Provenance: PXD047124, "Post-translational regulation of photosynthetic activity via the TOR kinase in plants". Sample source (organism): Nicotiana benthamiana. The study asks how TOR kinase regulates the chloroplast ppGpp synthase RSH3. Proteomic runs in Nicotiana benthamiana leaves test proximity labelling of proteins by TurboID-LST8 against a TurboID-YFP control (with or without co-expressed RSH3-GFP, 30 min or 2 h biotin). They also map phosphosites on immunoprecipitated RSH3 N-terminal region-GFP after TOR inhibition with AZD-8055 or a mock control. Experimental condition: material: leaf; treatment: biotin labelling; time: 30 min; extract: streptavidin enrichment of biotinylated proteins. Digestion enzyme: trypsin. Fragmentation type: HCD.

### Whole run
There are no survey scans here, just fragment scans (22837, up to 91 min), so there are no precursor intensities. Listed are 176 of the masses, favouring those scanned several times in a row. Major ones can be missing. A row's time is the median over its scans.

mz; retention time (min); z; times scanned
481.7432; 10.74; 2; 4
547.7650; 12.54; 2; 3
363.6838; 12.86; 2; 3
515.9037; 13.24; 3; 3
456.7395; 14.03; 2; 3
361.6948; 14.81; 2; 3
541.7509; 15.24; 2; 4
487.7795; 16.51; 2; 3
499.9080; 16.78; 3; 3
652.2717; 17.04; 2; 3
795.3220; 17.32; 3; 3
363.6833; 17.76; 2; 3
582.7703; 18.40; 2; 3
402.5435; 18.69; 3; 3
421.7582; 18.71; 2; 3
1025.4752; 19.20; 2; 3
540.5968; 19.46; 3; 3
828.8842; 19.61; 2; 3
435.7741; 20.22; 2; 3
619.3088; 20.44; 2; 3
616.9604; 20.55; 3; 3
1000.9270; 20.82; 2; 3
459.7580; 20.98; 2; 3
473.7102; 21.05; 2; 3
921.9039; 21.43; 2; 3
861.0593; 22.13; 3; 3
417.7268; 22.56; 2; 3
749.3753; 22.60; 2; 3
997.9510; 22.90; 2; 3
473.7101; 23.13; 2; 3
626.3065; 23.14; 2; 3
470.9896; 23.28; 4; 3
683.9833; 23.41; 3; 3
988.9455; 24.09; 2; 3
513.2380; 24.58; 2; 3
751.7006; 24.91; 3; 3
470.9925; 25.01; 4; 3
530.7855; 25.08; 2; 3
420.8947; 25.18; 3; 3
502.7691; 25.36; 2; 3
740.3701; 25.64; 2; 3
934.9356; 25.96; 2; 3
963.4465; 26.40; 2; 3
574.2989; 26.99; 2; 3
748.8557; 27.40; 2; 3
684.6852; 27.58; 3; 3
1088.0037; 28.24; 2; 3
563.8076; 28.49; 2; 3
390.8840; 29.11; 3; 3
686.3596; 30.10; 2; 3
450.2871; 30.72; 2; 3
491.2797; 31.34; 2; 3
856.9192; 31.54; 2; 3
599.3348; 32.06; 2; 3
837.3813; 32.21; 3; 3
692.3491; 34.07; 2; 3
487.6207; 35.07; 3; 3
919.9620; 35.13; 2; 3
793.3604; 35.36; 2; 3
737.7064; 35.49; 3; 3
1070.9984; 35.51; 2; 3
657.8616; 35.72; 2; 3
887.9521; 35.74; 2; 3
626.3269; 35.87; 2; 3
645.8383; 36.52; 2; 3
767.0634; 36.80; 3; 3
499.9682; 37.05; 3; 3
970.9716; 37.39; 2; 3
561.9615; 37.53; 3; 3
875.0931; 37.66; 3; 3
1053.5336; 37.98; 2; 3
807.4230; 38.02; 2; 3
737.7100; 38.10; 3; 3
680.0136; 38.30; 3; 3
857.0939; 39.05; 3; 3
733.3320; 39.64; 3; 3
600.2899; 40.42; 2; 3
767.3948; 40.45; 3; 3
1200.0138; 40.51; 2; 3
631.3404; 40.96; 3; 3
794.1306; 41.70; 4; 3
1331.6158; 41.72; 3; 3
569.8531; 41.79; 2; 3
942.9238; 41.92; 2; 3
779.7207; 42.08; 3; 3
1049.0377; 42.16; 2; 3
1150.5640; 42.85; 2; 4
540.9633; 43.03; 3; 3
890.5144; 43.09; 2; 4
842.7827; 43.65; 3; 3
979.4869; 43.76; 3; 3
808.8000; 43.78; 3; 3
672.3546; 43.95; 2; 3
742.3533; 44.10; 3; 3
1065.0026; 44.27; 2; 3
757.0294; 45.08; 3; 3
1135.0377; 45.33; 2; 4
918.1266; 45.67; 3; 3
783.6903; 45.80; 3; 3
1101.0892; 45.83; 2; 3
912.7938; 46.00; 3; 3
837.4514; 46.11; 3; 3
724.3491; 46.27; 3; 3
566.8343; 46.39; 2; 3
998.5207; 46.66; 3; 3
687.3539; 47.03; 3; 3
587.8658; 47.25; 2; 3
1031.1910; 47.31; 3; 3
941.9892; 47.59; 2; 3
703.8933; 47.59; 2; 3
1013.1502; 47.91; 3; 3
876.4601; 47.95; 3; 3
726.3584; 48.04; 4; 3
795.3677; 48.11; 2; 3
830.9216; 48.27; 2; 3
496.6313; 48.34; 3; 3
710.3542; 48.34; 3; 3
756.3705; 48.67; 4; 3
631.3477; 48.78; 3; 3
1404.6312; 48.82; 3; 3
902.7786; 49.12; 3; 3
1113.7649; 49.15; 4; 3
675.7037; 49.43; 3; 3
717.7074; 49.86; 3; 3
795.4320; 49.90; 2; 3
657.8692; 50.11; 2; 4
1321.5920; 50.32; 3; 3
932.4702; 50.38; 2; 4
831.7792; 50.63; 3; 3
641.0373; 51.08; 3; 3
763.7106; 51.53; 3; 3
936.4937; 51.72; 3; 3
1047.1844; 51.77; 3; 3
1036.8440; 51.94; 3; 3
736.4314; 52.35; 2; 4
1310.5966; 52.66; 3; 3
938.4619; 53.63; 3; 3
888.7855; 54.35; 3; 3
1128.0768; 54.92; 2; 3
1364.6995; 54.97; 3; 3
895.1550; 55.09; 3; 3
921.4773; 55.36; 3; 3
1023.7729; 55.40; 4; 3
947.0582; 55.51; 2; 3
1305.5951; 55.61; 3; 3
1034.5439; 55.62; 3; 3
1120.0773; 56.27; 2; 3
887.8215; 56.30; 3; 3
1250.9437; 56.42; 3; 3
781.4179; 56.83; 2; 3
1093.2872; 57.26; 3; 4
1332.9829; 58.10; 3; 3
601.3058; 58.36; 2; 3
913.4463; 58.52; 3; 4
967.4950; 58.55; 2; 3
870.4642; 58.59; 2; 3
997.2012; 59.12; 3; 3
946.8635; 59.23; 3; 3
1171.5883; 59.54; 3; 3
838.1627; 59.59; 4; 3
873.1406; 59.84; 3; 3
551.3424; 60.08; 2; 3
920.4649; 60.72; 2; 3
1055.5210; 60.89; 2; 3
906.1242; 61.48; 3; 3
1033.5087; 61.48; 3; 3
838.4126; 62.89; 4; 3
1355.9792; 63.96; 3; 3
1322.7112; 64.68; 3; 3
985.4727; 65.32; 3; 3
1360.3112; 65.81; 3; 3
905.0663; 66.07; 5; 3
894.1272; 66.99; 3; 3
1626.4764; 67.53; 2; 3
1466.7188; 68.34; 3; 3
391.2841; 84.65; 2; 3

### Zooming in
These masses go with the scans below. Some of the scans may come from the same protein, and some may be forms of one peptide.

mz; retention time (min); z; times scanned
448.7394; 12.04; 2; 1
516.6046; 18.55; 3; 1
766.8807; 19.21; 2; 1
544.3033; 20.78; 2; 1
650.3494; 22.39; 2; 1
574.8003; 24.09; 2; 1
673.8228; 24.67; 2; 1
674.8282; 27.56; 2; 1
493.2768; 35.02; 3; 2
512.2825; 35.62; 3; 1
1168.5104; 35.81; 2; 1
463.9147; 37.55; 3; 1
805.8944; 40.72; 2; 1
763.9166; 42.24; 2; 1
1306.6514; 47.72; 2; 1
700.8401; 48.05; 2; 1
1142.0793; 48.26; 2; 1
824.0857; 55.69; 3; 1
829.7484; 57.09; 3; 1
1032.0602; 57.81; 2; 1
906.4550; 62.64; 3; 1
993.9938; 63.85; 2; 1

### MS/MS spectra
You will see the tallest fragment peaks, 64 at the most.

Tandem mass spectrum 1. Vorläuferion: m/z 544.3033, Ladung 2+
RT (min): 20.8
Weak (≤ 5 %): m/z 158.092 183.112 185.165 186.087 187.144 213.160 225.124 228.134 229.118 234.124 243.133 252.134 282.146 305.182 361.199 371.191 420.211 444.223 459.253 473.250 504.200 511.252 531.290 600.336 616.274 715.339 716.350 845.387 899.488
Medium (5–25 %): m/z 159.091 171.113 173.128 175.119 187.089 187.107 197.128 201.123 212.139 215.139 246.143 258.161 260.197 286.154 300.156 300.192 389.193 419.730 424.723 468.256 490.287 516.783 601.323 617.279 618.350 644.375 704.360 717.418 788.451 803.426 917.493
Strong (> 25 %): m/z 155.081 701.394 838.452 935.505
ID: GLEAVQTEIK
ID confidence: secure, 99%
From: aminocyclopropanecarboxylate oxidase (NbACO2b, A0A8J9SKY7, Nicotiana benthamiana)
Annotation: 171.11 (b2), 260.20 (y2), 282.15 (b3-18), 300.16 (b3), 371.19 (b4), 459.25 (y8^2), 490.29 (y4), 600.34 (y5-18), 601.32 (y5-17), 618.35 (y5), 717.42 (y6), 788.45 (y7), 899.49 (y8-18), 917.49 (y8)
Further peaks fit a co-eluting peptide: VWVANVDTGK, 2+, precursor 544.79. Ions: 286.15 (b2), 305.18 (y3), 420.21 (y4), 704.36 (y7), 803.43 (y8)

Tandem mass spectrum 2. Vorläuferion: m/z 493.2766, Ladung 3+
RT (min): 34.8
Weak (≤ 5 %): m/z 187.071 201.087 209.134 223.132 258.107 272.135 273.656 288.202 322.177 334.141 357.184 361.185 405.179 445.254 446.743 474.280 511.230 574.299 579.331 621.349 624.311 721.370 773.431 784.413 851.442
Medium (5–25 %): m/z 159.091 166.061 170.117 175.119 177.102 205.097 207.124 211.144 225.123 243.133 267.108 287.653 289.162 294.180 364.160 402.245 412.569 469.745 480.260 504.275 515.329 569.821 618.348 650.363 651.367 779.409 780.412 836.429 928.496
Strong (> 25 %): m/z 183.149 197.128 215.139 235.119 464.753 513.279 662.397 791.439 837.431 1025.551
ID: EIPLPHEFILNR
ID confidence: secure, 99%
From: Photosystem I P700 chlorophyll a apoprotein A1 (psaA, Q3C1H8, Nicotiana sylvestris)
Annotation: 175.12 (y1), 183.15 (internal-IP-28), 207.12 (internal-PH-28), 211.14 (internal-IP), 215.14 (a2), 225.12 (b2-18), 235.12 (internal-PH), 243.13 (b2), 267.11 (internal-HE), 272.14 (y2-17), 289.16 (y2), 322.18 (b3-18), 364.16 (internal-PHE), 402.25 (y3), 412.57 (y10^3), 445.25 (internal-PLPH), 464.75 (y7^2), 504.28 (y8-18^2), 511.23 (internal-PHEF), 513.28 (y8^2), 515.33 (y4), 569.82 (y9^2), 574.30 (internal-PLPHE), 618.35 (y10^2), 624.31 (internal-PHEFI), 662.40 (y5), 721.37 (internal-PLPHEF), 773.43 (y6-18), 791.44 (y6), 928.50 (y7), 1025.55 (y8)
Further peaks fit a co-eluting peptide: FGEAVWFK, 2+, precursor 492.25. Ions: 205.10 (b2), 294.18 (y2), 334.14 (b3), 405.18 (b4), 480.26 (y3), 579.33 (y4), 650.36 (y5), 779.41 (y6), 836.43 (y7)

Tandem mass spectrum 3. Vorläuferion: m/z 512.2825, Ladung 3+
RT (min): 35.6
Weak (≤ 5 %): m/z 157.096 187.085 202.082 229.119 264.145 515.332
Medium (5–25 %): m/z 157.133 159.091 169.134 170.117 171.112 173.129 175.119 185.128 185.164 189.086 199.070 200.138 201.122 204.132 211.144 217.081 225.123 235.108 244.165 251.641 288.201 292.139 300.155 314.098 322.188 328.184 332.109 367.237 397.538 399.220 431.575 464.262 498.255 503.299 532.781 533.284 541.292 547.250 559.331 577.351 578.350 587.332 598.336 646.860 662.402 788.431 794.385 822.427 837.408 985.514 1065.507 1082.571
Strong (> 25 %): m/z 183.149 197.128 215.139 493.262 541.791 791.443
Compared with scan 2, the neutral mass is about 57.02 Da heavier. Recurring here: that scan's y1, y4, y5 and y6. Shifted by that mass, divided by the ion's charge: that scan's y7 to 985.51, y7^2 to 493.26, y8 to 1082.57, y8^2 to 541.79, y9^2 to 598.34.
ID: EIPLPH(+57.02)EFILNR
ID confidence: favoured, 75%
From: Photosystem I P700 chlorophyll a apoprotein A1 (psaA, Q3C1H8, Nicotiana sylvestris), if the peptide is right
Annotation: 175.12 (y1), 183.15 (internal-IP-28), 211.14 (internal-IP), 215.14 (a2), 225.12 (b2-18), 264.15 (internal-PH(+57.02)-28), 292.14 (internal-PH(+57.02)), 431.58 (y10^3), 493.26 (y7^2), 515.33 (y4), 532.78 (y8-18^2), 533.28 (y8-17^2), 541.79 (y8^2), 598.34 (y9^2), 646.86 (y10^2), 662.40 (y5), 791.44 (y6), 985.51 (y7), 1082.57 (y8)

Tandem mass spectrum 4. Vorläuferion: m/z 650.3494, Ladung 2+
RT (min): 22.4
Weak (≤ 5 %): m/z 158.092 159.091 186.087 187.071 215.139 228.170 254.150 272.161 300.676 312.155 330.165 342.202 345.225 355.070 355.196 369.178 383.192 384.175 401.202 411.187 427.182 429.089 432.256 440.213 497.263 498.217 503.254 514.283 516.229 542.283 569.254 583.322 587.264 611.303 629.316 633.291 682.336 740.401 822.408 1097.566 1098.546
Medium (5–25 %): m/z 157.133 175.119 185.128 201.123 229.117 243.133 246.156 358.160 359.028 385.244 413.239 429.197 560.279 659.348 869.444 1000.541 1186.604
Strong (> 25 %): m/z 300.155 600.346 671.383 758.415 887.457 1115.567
ID: LADLESAP(+15.99)AAVAR
ID confidence: uncertain, 55%
From: Phosphoenolpyruvate carboxylase (LOC107825450, A0A1S4D398, Nicotiana tabacum), if the peptide is right
Annotation: 157.13 (a2), 158.09 (y1-17), 175.12 (y1), 185.13 (b2), 187.07 (internal-AD), 201.12 (internal-DL-28), 215.14 (internal-LE-28), 229.12 (internal-DL), 243.13 (internal-LE), 246.16 (y2), 272.16 (a3), 300.16 (b3), 300.68 (y6^2), 312.16 (internal-LES-18), 330.17 (internal-LES), 345.23 (y3), 355.20 (internal-P(+15.99)AAV), 358.16 (internal-DLE), 385.24 (a4), 401.20 (internal-LESA), 413.24 (b4), 429.20 (internal-ADLE), 514.28 (a5), 542.28 (b5), 583.32 (y6-17), 600.35 (y6), 611.30 (b6-18), 629.32 (b6), 671.38 (y7), 682.34 (b7-18), 740.40 (y8-18), 758.42 (y8), 869.44 (y9-18), 887.46 (y9), 1000.54 (y10), 1097.57 (y11-18), 1098.55 (y11-17), 1115.57 (y11), 1186.60 (y12)

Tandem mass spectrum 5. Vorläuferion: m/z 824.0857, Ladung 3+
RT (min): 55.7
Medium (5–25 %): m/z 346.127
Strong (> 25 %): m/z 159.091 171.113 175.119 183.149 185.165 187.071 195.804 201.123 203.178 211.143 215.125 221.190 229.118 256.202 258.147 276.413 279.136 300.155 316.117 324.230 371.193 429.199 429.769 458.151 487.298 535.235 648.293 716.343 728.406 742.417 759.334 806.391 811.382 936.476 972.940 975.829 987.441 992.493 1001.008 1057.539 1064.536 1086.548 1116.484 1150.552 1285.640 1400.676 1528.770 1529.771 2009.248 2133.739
ID: GLEAVETEIKDLDWESTFFLK
ID confidence: secure, 99%
From: aminocyclopropanecarboxylate oxidase (NbACO2b, A0A8J9SKY7, Nicotiana benthamiana) (or a close relative)
Annotation: 159.09 (W immonium), 171.11 (b2), 300.16 (b3), 371.19 (b4), 429.20 (internal-EAVE), 742.42 (y6), 811.38 (b8-18), 936.48 (y15^2), 992.49 (y16-17^2), 1001.01 (y16^2), 1057.54 (y8), 1285.64 (y10), 1400.68 (y11), 1528.77 (y12), 1529.77 (y12 M+1)

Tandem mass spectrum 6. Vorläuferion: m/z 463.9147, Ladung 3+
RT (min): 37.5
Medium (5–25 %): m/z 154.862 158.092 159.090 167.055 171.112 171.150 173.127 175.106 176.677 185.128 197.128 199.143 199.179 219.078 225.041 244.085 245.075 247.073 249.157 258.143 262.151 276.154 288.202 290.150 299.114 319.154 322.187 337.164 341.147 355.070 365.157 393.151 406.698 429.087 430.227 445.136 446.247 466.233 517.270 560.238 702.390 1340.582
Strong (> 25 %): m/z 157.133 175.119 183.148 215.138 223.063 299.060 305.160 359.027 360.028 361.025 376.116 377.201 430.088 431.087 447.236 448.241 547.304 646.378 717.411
ID: ALMDEIAVVATEK
ID confidence: secure, 99%
From: a variant or close relative of Phosphoenolpyruvate carboxylase (LOC107825450, A0A1S4D398, Nicotiana tabacum)
Annotation: 157.13 (a2), 185.13 (b2), 258.14 (y2-18), 276.15 (y2), 376.12 (internal-MDE), 377.20 (y3), 430.23 (y4-18), 448.24 (y4), 547.30 (y5), 560.24 (b5), 646.38 (y6), 717.41 (y7)

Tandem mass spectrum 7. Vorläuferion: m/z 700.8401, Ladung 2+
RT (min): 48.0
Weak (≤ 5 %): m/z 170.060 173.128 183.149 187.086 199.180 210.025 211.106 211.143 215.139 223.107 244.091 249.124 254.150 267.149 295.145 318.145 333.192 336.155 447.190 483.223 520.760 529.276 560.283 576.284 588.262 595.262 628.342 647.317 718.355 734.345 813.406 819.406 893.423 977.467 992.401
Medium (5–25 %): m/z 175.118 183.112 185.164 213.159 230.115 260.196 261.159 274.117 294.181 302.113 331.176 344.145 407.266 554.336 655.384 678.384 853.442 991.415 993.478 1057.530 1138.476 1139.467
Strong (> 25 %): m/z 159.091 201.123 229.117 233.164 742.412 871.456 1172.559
ID: DLDWESTFFLK
ID confidence: secure, 99%
From: aminocyclopropanecarboxylate oxidase (NbACO2b, A0A8J9SKY7, Nicotiana benthamiana)
Annotation: 159.09 (W immonium), 201.12 (a2), 211.11 (b2-18), 229.12 (b2), 233.16 (internal-FL-28), 249.12 (internal-TF), 260.20 (y2), 261.16 (internal-FL), 267.15 (internal-FF-28), 274.12 (internal-DW-28), 295.15 (internal-FF), 302.11 (internal-DW), 318.15 (internal-STF-18), 336.16 (internal-STF), 344.15 (b3), 407.27 (y3), 483.22 (internal-STFF), 520.76 (y8-17^2), 529.28 (y8^2), 554.34 (y4), 655.38 (y5), 742.41 (y6), 853.44 (y7-18), 871.46 (y7), 1057.53 (y8), 1172.56 (y9)

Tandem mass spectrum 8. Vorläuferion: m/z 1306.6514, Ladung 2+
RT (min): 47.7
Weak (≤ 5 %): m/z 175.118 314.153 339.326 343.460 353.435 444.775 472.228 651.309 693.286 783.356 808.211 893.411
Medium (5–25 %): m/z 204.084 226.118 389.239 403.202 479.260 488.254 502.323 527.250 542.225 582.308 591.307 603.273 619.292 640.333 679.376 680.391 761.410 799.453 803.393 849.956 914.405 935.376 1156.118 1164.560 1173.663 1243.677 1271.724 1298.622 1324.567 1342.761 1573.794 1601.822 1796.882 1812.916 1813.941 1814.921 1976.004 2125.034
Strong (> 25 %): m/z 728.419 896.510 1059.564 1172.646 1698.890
ID: MSIASFYNPGSDAVIYPAPELLEK
ID confidence: uncertain, 50%
Close rivals: MSLASFYNPGSDAVIYPAPELLEK [uncertain, 50%]
From: aminocyclopropanecarboxylate oxidase (NbACO2b, A0A8J9SKY7, Nicotiana benthamiana)
Annotation (best match): 314.15 (b3-18), 389.24 (y3), 403.20 (b4), 472.23 (b5-18), 502.32 (y4), 582.31 (internal-PELLE), 619.29 (b6-18), 728.42 (y6), 799.45 (y7), 849.96 (y16^2), 896.51 (y8), 914.41 (b8), 1059.56 (y9), 1172.65 (y10), 1271.72 (y11), 1324.57 (b13-17), 1342.76 (y12), 1601.82 (y15), 1698.89 (y16), 1812.92 (y17), 1976.00 (y18)

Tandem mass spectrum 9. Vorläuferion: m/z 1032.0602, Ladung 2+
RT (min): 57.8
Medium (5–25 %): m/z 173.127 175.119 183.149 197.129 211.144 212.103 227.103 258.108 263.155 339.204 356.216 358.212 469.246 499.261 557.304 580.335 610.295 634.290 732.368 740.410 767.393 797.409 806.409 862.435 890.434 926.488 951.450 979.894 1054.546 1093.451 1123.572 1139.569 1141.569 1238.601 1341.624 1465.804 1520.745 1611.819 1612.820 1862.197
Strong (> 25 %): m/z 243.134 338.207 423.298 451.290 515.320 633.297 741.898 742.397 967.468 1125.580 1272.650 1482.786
ID: no peptide assigned

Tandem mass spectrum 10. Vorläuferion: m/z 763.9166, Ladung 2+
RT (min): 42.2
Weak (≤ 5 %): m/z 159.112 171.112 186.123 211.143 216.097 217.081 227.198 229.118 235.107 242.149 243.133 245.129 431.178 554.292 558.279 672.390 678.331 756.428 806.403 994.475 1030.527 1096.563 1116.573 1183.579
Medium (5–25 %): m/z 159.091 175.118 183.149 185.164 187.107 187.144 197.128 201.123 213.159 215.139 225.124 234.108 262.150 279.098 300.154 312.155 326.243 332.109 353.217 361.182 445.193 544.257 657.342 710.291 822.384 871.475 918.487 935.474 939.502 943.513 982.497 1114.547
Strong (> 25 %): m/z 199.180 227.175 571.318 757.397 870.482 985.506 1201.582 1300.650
ID: LLVSEDLWPLGER
ID confidence: secure, 99%
From: Phosphoenolpyruvate carboxylase (LOC107825450, A0A1S4D398, Nicotiana tabacum)
Annotation: 159.09 (W immonium), 159.11 (internal-VS-28), 171.11 (internal-LG), 175.12 (y1), 183.15 (internal-PL-28), 185.16 (internal-LV-28), 187.11 (internal-VS), 199.18 (a2), 201.12 (internal-DL-28), 211.14 (internal-PL), 213.16 (internal-LV), 217.08 (internal-SE), 227.18 (b2), 229.12 (internal-DL), 300.15 (internal-LGE), 326.24 (b3), 332.11 (internal-SED), 361.18 (y3), 431.18 (internal-VSED), 445.19 (internal-SEDL), 554.29 (y5-17), 571.32 (y5), 657.34 (b6), 757.40 (y6), 870.48 (y7), 985.51 (y8), 1114.55 (y9), 1183.58 (y10-18), 1201.58 (y10), 1300.65 (y11)

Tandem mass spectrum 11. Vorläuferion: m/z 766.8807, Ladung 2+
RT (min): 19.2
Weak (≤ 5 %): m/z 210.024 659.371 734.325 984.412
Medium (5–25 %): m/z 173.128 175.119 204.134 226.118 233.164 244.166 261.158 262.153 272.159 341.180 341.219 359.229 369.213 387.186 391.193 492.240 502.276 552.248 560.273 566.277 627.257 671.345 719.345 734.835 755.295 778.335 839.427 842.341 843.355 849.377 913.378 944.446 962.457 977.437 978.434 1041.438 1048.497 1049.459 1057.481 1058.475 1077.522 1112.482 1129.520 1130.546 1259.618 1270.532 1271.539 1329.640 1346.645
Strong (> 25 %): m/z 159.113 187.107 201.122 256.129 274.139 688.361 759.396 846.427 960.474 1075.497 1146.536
ID: SVSLADNSAPVTESR
ID confidence: secure, 99%
From: Fatty-acid-binding protein 1 isoform X1 (LOC104249161, A0A1U7YL39, Nicotiana sylvestris)
Annotation: 159.11 (a2), 173.13 (internal-SL-28), 175.12 (y1), 187.11 (b2), 201.12 (internal-SL), 256.13 (b3-18), 262.15 (y2), 272.16 (internal-SLA), 274.14 (b3), 369.21 (b4-18), 387.19 (internal-SLAD), 391.19 (y3), 492.24 (y4), 688.36 (y6), 759.40 (y7), 846.43 (y8), 960.47 (y9), 1057.48 (y10-18), 1058.48 (y10-17), 1075.50 (y10), 1129.52 (y11-17), 1146.54 (y11), 1259.62 (y12), 1346.65 (y13)

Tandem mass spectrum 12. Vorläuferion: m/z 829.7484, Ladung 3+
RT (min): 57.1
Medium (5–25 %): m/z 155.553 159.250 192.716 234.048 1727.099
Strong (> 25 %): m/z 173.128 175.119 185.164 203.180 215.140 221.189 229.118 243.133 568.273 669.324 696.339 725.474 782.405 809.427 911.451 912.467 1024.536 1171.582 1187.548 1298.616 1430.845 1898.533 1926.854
ID: LPDC(+57.02)PIIFASDSFLELTEYTR
ID confidence: probable, 90%
From: Phototropin-2-like isoform X1 (LOC107764484, A0AC58TBF2, Nicotiana tabacum)
Annotation: 175.12 (y1), 215.14 (internal-LT), 243.13 (internal-LE), 568.27 (y4), 669.32 (y5), 696.34 (b6), 782.41 (y6), 809.43 (b7), 911.45 (y7), 1024.54 (y8), 1171.58 (y9), 1187.55 (y20^2), 1298.62 (b12-18)

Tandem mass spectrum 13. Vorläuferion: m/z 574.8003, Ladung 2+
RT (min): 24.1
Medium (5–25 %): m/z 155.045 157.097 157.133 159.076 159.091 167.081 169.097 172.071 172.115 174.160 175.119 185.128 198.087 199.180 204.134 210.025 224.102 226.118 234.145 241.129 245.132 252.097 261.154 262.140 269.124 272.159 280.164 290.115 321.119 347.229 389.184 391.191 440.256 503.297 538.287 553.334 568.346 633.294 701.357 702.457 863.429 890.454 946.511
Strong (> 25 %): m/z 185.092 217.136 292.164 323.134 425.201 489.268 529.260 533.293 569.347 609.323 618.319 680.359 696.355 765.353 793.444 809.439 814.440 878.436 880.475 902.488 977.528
ID: GNPSIAALYDK
ID confidence: secure, 99%
From: a variant or close relative of Phosphoenolpyruvate carboxylase (LOC107825450, A0A1S4D398, Nicotiana tabacum)
Annotation: 155.05 (b2-17), 172.07 (b2), 241.13 (a3), 252.10 (b3-17), 262.14 (y2), 269.12 (b3), 272.16 (internal-SIA), 425.20 (y3), 489.27 (y9^2), 538.29 (y4), 553.33 (internal-PSIAAL), 609.32 (y5), 680.36 (y6), 793.44 (y7), 880.48 (y8), 977.53 (y9)

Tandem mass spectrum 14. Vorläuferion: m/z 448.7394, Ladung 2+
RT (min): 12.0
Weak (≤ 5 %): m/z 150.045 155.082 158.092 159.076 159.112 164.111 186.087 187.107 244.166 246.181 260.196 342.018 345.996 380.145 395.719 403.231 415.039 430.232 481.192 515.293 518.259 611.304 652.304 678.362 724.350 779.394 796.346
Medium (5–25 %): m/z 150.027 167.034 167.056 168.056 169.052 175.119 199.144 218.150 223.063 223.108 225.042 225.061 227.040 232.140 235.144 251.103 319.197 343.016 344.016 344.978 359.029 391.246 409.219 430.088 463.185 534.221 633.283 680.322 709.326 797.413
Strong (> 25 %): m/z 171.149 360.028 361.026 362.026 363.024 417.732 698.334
ID: VVSYETAK
ID confidence: secure, 99%
From: Ras-related protein RABD2a-like (LOC104219392, A0A1U7W172, Nicotiana sylvestris)
Annotation: 171.15 (a2), 199.14 (b2), 218.15 (y2), 319.20 (y3), 380.15 (internal-SYE), 430.23 (y4-18), 481.19 (internal-SYET), 611.30 (y5), 680.32 (y6-18), 698.33 (y6), 779.39 (y7-18)
Further peaks fit a co-eluting peptide: VYDDEVR, 2+, precursor 448.21. Ions: 175.12 (y1), 403.23 (y3), 518.26 (y4), 633.28 (y5), 796.35 (y6)

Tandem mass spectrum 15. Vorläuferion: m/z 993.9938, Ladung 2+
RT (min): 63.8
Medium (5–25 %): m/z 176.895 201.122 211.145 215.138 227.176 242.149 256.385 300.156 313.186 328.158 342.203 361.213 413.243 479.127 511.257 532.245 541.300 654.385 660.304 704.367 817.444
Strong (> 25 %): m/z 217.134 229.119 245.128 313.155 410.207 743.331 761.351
ID: DLLAQLYPSFAEGATPFF
ID confidence: secure, 99%
From: Photosystem I P700 chlorophyll a apoprotein A1 (psaA, Q3C1H8, Nicotiana sylvestris)
Annotation: 201.12 (a2), 217.13 (internal-PF-28), 227.18 (internal-LL), 229.12 (b2), 242.15 (internal-QL), 245.13 (internal-PF), 313.16 (y2), 313.19 (internal-LAQ), 342.20 (b3), 410.21 (y3), 413.24 (b4), 511.26 (y4), 532.25 (internal-PSFAE), 541.30 (b5), 654.39 (b6), 817.44 (b7)

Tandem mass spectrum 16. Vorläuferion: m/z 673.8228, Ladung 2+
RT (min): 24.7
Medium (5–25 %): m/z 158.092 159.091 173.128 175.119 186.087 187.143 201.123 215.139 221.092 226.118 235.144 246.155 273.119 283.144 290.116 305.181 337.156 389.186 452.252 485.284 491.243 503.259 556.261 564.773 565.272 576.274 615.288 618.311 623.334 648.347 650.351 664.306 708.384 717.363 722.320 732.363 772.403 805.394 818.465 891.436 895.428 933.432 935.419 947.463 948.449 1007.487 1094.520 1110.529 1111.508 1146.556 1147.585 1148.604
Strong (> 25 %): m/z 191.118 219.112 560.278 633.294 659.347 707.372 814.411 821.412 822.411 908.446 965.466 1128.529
ID: AFYGSNGPTFGTK
ID confidence: secure, 99%
From: a variant or close relative of aminocyclopropanecarboxylate oxidase (NbACO2b, A0A8J9SKY7, Nicotiana benthamiana)
Annotation: 191.12 (a2), 219.11 (b2), 221.09 (internal-YG), 305.18 (y3), 452.25 (y4), 556.26 (y11-17^2), 564.77 (y11^2), 565.27 (y11^2 M+1), 650.35 (y6), 707.37 (y7), 821.41 (y8), 908.45 (y9), 947.46 (y10-18), 948.45 (y10-17), 965.47 (y10), 1110.53 (y11-18), 1111.51 (y11-17), 1128.53 (y11)

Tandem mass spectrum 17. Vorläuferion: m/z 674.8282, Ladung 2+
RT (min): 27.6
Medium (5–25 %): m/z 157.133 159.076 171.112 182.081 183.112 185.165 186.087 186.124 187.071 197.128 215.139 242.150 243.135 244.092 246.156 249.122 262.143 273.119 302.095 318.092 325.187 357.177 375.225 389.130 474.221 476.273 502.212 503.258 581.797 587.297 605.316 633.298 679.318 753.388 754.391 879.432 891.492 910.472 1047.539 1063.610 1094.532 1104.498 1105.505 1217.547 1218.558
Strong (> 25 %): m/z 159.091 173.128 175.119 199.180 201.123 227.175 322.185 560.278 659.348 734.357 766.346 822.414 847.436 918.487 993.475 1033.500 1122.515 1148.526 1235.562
ID: LSDDAIEETLDK
ID confidence: secure, 99%
From: Cullin-1 (LOC104210562, A0A1U7UUB1, Nicotiana sylvestris)
Annotation: 173.13 (a2), 183.11 (b2-18), 201.12 (b2), 262.14 (y2), 318.09 (internal-SDD), 375.23 (y3), 389.13 (internal-SDDA), 474.22 (a5), 476.27 (y4), 502.21 (b5), 587.30 (y5-18), 605.32 (y5), 734.36 (y6), 847.44 (y7), 918.49 (y8), 1033.50 (y9), 1148.53 (y10), 1217.55 (y11-18), 1218.56 (y11-17), 1235.56 (y11)

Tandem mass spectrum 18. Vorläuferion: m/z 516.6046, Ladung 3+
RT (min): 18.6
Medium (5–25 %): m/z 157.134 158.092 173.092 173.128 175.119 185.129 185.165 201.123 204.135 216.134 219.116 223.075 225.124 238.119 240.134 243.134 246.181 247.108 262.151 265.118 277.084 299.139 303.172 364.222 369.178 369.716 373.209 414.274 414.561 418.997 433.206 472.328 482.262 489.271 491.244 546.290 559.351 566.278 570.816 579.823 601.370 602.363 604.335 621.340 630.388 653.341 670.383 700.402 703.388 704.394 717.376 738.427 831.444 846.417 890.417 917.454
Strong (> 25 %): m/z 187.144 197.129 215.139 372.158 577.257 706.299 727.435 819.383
ID: EIM(+15.99)ESSKPAAELVK
ID confidence: probable, 90%
From: Phosphoenolpyruvate carboxylase (LOC107825450, A0A1S4D398, Nicotiana tabacum)
Annotation: 215.14 (a2), 225.12 (b2-18), 240.13 (internal-PAA), 243.13 (b2), 246.18 (y2), 364.22 (y7^2), 369.18 (internal-PAAE), 372.16 (b3-18), 482.26 (internal-PAAEL), 559.35 (y5), 570.82 (y11-18^2), 579.82 (y11^2), 621.34 (y12-64^2), 630.39 (y6), 653.34 (y12^2), 727.44 (y7)
Further peaks fit a co-eluting peptide: LAEDIDGAVK, 2+, precursor 515.77. Ions: 185.13 (b2), 489.27 (y5), 717.38 (y7), 846.42 (y8), 917.45 (y9)

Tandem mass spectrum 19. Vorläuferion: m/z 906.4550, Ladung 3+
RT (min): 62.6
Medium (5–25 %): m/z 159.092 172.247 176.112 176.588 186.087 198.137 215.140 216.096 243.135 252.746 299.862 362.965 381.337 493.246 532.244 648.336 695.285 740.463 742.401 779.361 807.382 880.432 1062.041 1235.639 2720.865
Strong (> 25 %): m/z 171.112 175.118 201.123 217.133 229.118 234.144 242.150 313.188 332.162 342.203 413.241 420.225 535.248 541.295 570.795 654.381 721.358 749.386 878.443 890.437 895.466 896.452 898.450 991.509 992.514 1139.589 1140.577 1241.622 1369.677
Against scan 15, this peptide measures about 730.37 Da heavier. The peaks in common include that scan's b2, b3, b4, b5 and b6. Moved by the same mass: scan 15's y3 to 1140.58 (y9 here), y4 to 1241.62 (y10 here).
ID: DLLAQLYPSFAEGATPFFTLN(+0.98)WSK
ID confidence: secure, 99%
From: Photosystem I P700 chlorophyll a apoprotein A1 (psaA, Q3C1H8, Nicotiana sylvestris)
Annotation: 159.09 (W immonium), 201.12 (a2), 215.14 (internal-TL), 229.12 (b2), 234.14 (y2), 242.15 (internal-QL), 313.19 (internal-LAQ), 332.16 (internal-PSF), 342.20 (b3), 413.24 (b4), 420.23 (y3), 493.25 (internal-TPFF), 532.24 (internal-PSFAE), 535.25 (y4), 541.30 (b5), 570.80 (y9^2), 648.34 (y5), 654.38 (b6), 721.36 (internal-PFFTLN(+0.98)), 749.39 (y6), 878.44 (y7-18), 896.45 (y7), 1140.58 (y9), 1241.62 (y10), 1369.68 (y12)

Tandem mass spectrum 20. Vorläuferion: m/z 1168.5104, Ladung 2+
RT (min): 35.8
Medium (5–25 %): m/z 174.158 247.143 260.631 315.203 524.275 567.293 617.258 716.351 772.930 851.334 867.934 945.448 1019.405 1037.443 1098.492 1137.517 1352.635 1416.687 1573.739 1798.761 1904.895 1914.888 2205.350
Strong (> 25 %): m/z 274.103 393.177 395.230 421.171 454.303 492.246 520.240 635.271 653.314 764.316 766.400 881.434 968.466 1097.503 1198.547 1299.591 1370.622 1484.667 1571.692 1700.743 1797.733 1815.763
ID: TGDFVDESNATTESDIEETFK isolated at M+1
ID confidence: secure, 99%
From: a variant or close relative of Phosphoenolpyruvate carboxylase (LOC107825450, A0A1S4D398, Nicotiana tabacum)
Annotation: 247.14 (internal-FV), 274.10 (b3), 393.18 (a4), 395.23 (y3), 421.17 (b4), 492.25 (a5), 520.24 (b5), 524.28 (y4), 617.26 (b6-18), 635.27 (b6), 653.31 (y5), 764.32 (b7), 766.40 (y6), 851.33 (b8), 881.43 (y7), 968.47 (y8), 1019.41 (b10-17), 1097.50 (y9), 1198.55 (y10), 1299.59 (y11), 1352.64 (y12-18), 1370.62 (y12), 1484.67 (y13), 1571.69 (y14), 1700.74 (y15), 1797.73 (y16-18), 1798.76 (y16-17), 1815.76 (y16)

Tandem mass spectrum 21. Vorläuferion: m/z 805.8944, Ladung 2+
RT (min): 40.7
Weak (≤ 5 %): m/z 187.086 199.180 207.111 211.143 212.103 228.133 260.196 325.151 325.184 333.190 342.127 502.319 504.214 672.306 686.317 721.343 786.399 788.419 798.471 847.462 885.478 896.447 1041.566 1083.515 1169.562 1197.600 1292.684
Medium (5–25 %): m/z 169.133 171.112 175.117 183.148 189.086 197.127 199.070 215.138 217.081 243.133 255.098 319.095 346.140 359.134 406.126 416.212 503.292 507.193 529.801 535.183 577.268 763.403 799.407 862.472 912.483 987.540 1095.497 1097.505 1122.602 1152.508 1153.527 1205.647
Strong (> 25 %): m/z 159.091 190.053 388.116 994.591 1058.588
ID: (+42.01)-M(+15.99)ESFPVVNM(+15.99)ELLK
ID confidence: secure, 99%
From: aminocyclopropanecarboxylate oxidase (NbACO2b, A0A8J9SKY7, Nicotiana benthamiana)
Annotation: 169.13 (internal-PV-28), 189.09 (internal-ES-28), 190.05 (b1), 197.13 (internal-PV), 199.07 (internal-ES-18), 215.14 (internal-EL-28), 217.08 (internal-ES), 243.13 (internal-EL), 255.10 (b2-64), 260.20 (y2), 319.10 (b2), 342.13 (b3-64), 388.12 (b3-18), 406.13 (b3), 502.32 (y4), 504.21 (internal-NM(+15.99)EL), 529.80 (y9^2), 535.18 (b4-18), 686.32 (internal-PVVNM(+15.99)E), 763.40 (y6), 798.47 (y7-64), 862.47 (y7), 994.59 (y9-64), 1041.57 (y9-17), 1058.59 (y9), 1205.65 (y10), 1292.68 (y11)

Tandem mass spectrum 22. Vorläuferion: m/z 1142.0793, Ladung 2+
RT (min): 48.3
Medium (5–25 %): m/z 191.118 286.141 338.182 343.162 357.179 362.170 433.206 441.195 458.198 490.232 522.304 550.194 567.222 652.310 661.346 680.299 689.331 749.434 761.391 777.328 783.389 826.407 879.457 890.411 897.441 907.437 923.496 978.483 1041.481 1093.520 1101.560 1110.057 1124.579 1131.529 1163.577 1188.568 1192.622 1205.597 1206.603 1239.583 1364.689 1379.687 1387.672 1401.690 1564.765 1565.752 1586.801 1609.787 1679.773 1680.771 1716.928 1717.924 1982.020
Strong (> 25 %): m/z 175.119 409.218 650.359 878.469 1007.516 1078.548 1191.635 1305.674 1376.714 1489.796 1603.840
ID: AFSNM(+15.99)LNLANLAEEVQIAYR
ID confidence: secure, 99%
From: Phosphoenolpyruvate carboxylase (LOC107825450, A0A1S4D398, Nicotiana tabacum)
Annotation: 175.12 (y1), 191.12 (a2), 338.18 (y2), 357.18 (internal-EVQ), 409.22 (y3), 522.30 (y4), 550.19 (b5-17), 567.22 (b5), 650.36 (y5), 652.31 (a6), 680.30 (b6), 749.43 (y6), 777.33 (b7-17), 878.47 (y7), 890.41 (b8-17), 907.44 (b8), 1007.52 (y8), 1078.55 (y9), 1188.57 (b11-17), 1191.64 (y10), 1205.60 (b11), 1206.60 (b11 M+1), 1305.67 (y11), 1376.71 (y12), 1387.67 (b13-18), 1489.80 (y13), 1586.80 (y14-17), 1603.84 (y14), 1716.93 (y15), 1717.92 (y15 M+1)

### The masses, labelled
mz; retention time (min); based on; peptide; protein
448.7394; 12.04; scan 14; VVSYETAK; Ras-related protein RABD2a-like (A0A1U7W172)
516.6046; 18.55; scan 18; EIM(+15.99)ESSKPAAELVK; Phosphoenolpyruvate carboxylase (A0A1S4D398)
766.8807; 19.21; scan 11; SVSLADNSAPVTESR; Fatty-acid-binding protein 1 isoform X1 (A0A1U7YL39)
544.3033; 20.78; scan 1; GLEAVQTEIK; NbACO2b
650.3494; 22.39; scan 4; LADLESAP(+15.99)AAVAR (uncertain); Phosphoenolpyruvate carboxylase (A0A1S4D398), if the peptide is right
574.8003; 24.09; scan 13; GNPSIAALYDK; a variant or close relative of Phosphoenolpyruvate carboxylase (A0A1S4D398)
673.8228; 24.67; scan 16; AFYGSNGPTFGTK; a variant or close relative of NbACO2b
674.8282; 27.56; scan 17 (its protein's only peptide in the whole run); LSDDAIEETLDK; Cullin-1 (A0A1U7UUB1) (rests on one peptide)
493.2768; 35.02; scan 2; EIPLPHEFILNR; psaA
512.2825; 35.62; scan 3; EIPLPH(+57.02)EFILNR (uncertain); psaA, if the peptide is right
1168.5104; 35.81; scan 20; TGDFVDESNATTESDIEETFK isolated at M+1; a variant or close relative of Phosphoenolpyruvate carboxylase (A0A1S4D398)
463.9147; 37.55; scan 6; ALMDEIAVVATEK; a variant or close relative of Phosphoenolpyruvate carboxylase (A0A1S4D398)
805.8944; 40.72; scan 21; (+42.01)-M(+15.99)ESFPVVNM(+15.99)ELLK; NbACO2b
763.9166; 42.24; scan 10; LLVSEDLWPLGER; Phosphoenolpyruvate carboxylase (A0A1S4D398)
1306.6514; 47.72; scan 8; MSIASFYNPGSDAVIYPAPELLEK (I or L uncertain); NbACO2b
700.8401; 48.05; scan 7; DLDWESTFFLK; NbACO2b
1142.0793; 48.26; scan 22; AFSNM(+15.99)LNLANLAEEVQIAYR; Phosphoenolpyruvate carboxylase (A0A1S4D398)
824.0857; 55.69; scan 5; GLEAVETEIKDLDWESTFFLK; NbACO2b (or a close relative)
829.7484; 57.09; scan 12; LPDC(+57.02)PIIFASDSFLELTEYTR; Phototropin-2-like isoform X1 (A0AC58TBF2)
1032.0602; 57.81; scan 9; unassigned; -
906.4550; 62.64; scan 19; DLLAQLYPSFAEGATPFFTLN(+0.98)WSK; psaA
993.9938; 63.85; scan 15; DLLAQLYPSFAEGATPFF; psaA

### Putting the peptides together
- Scans 1, 5, 7, 8, 16 and 21: 6 peptides of aminocyclopropanecarboxylate oxidase (NbACO2b, A0A8J9SKY7, Nicotiana benthamiana) or of its close relatives.
- Scans 2, 15 and 19: 3 peptides of Photosystem I P700 chlorophyll a apoprotein A1 (psaA, Q3C1H8, Nicotiana sylvestris). These scans cover residues 233-268 of its 750 residues. Scan 3 may belong here too.
- Scans 6, 10, 13, 18, 20 and 22: 6 peptides of Phosphoenolpyruvate carboxylase (LOC107825450, A0A1S4D398, Nicotiana tabacum) or of its close relatives. Scan 4 may belong here too.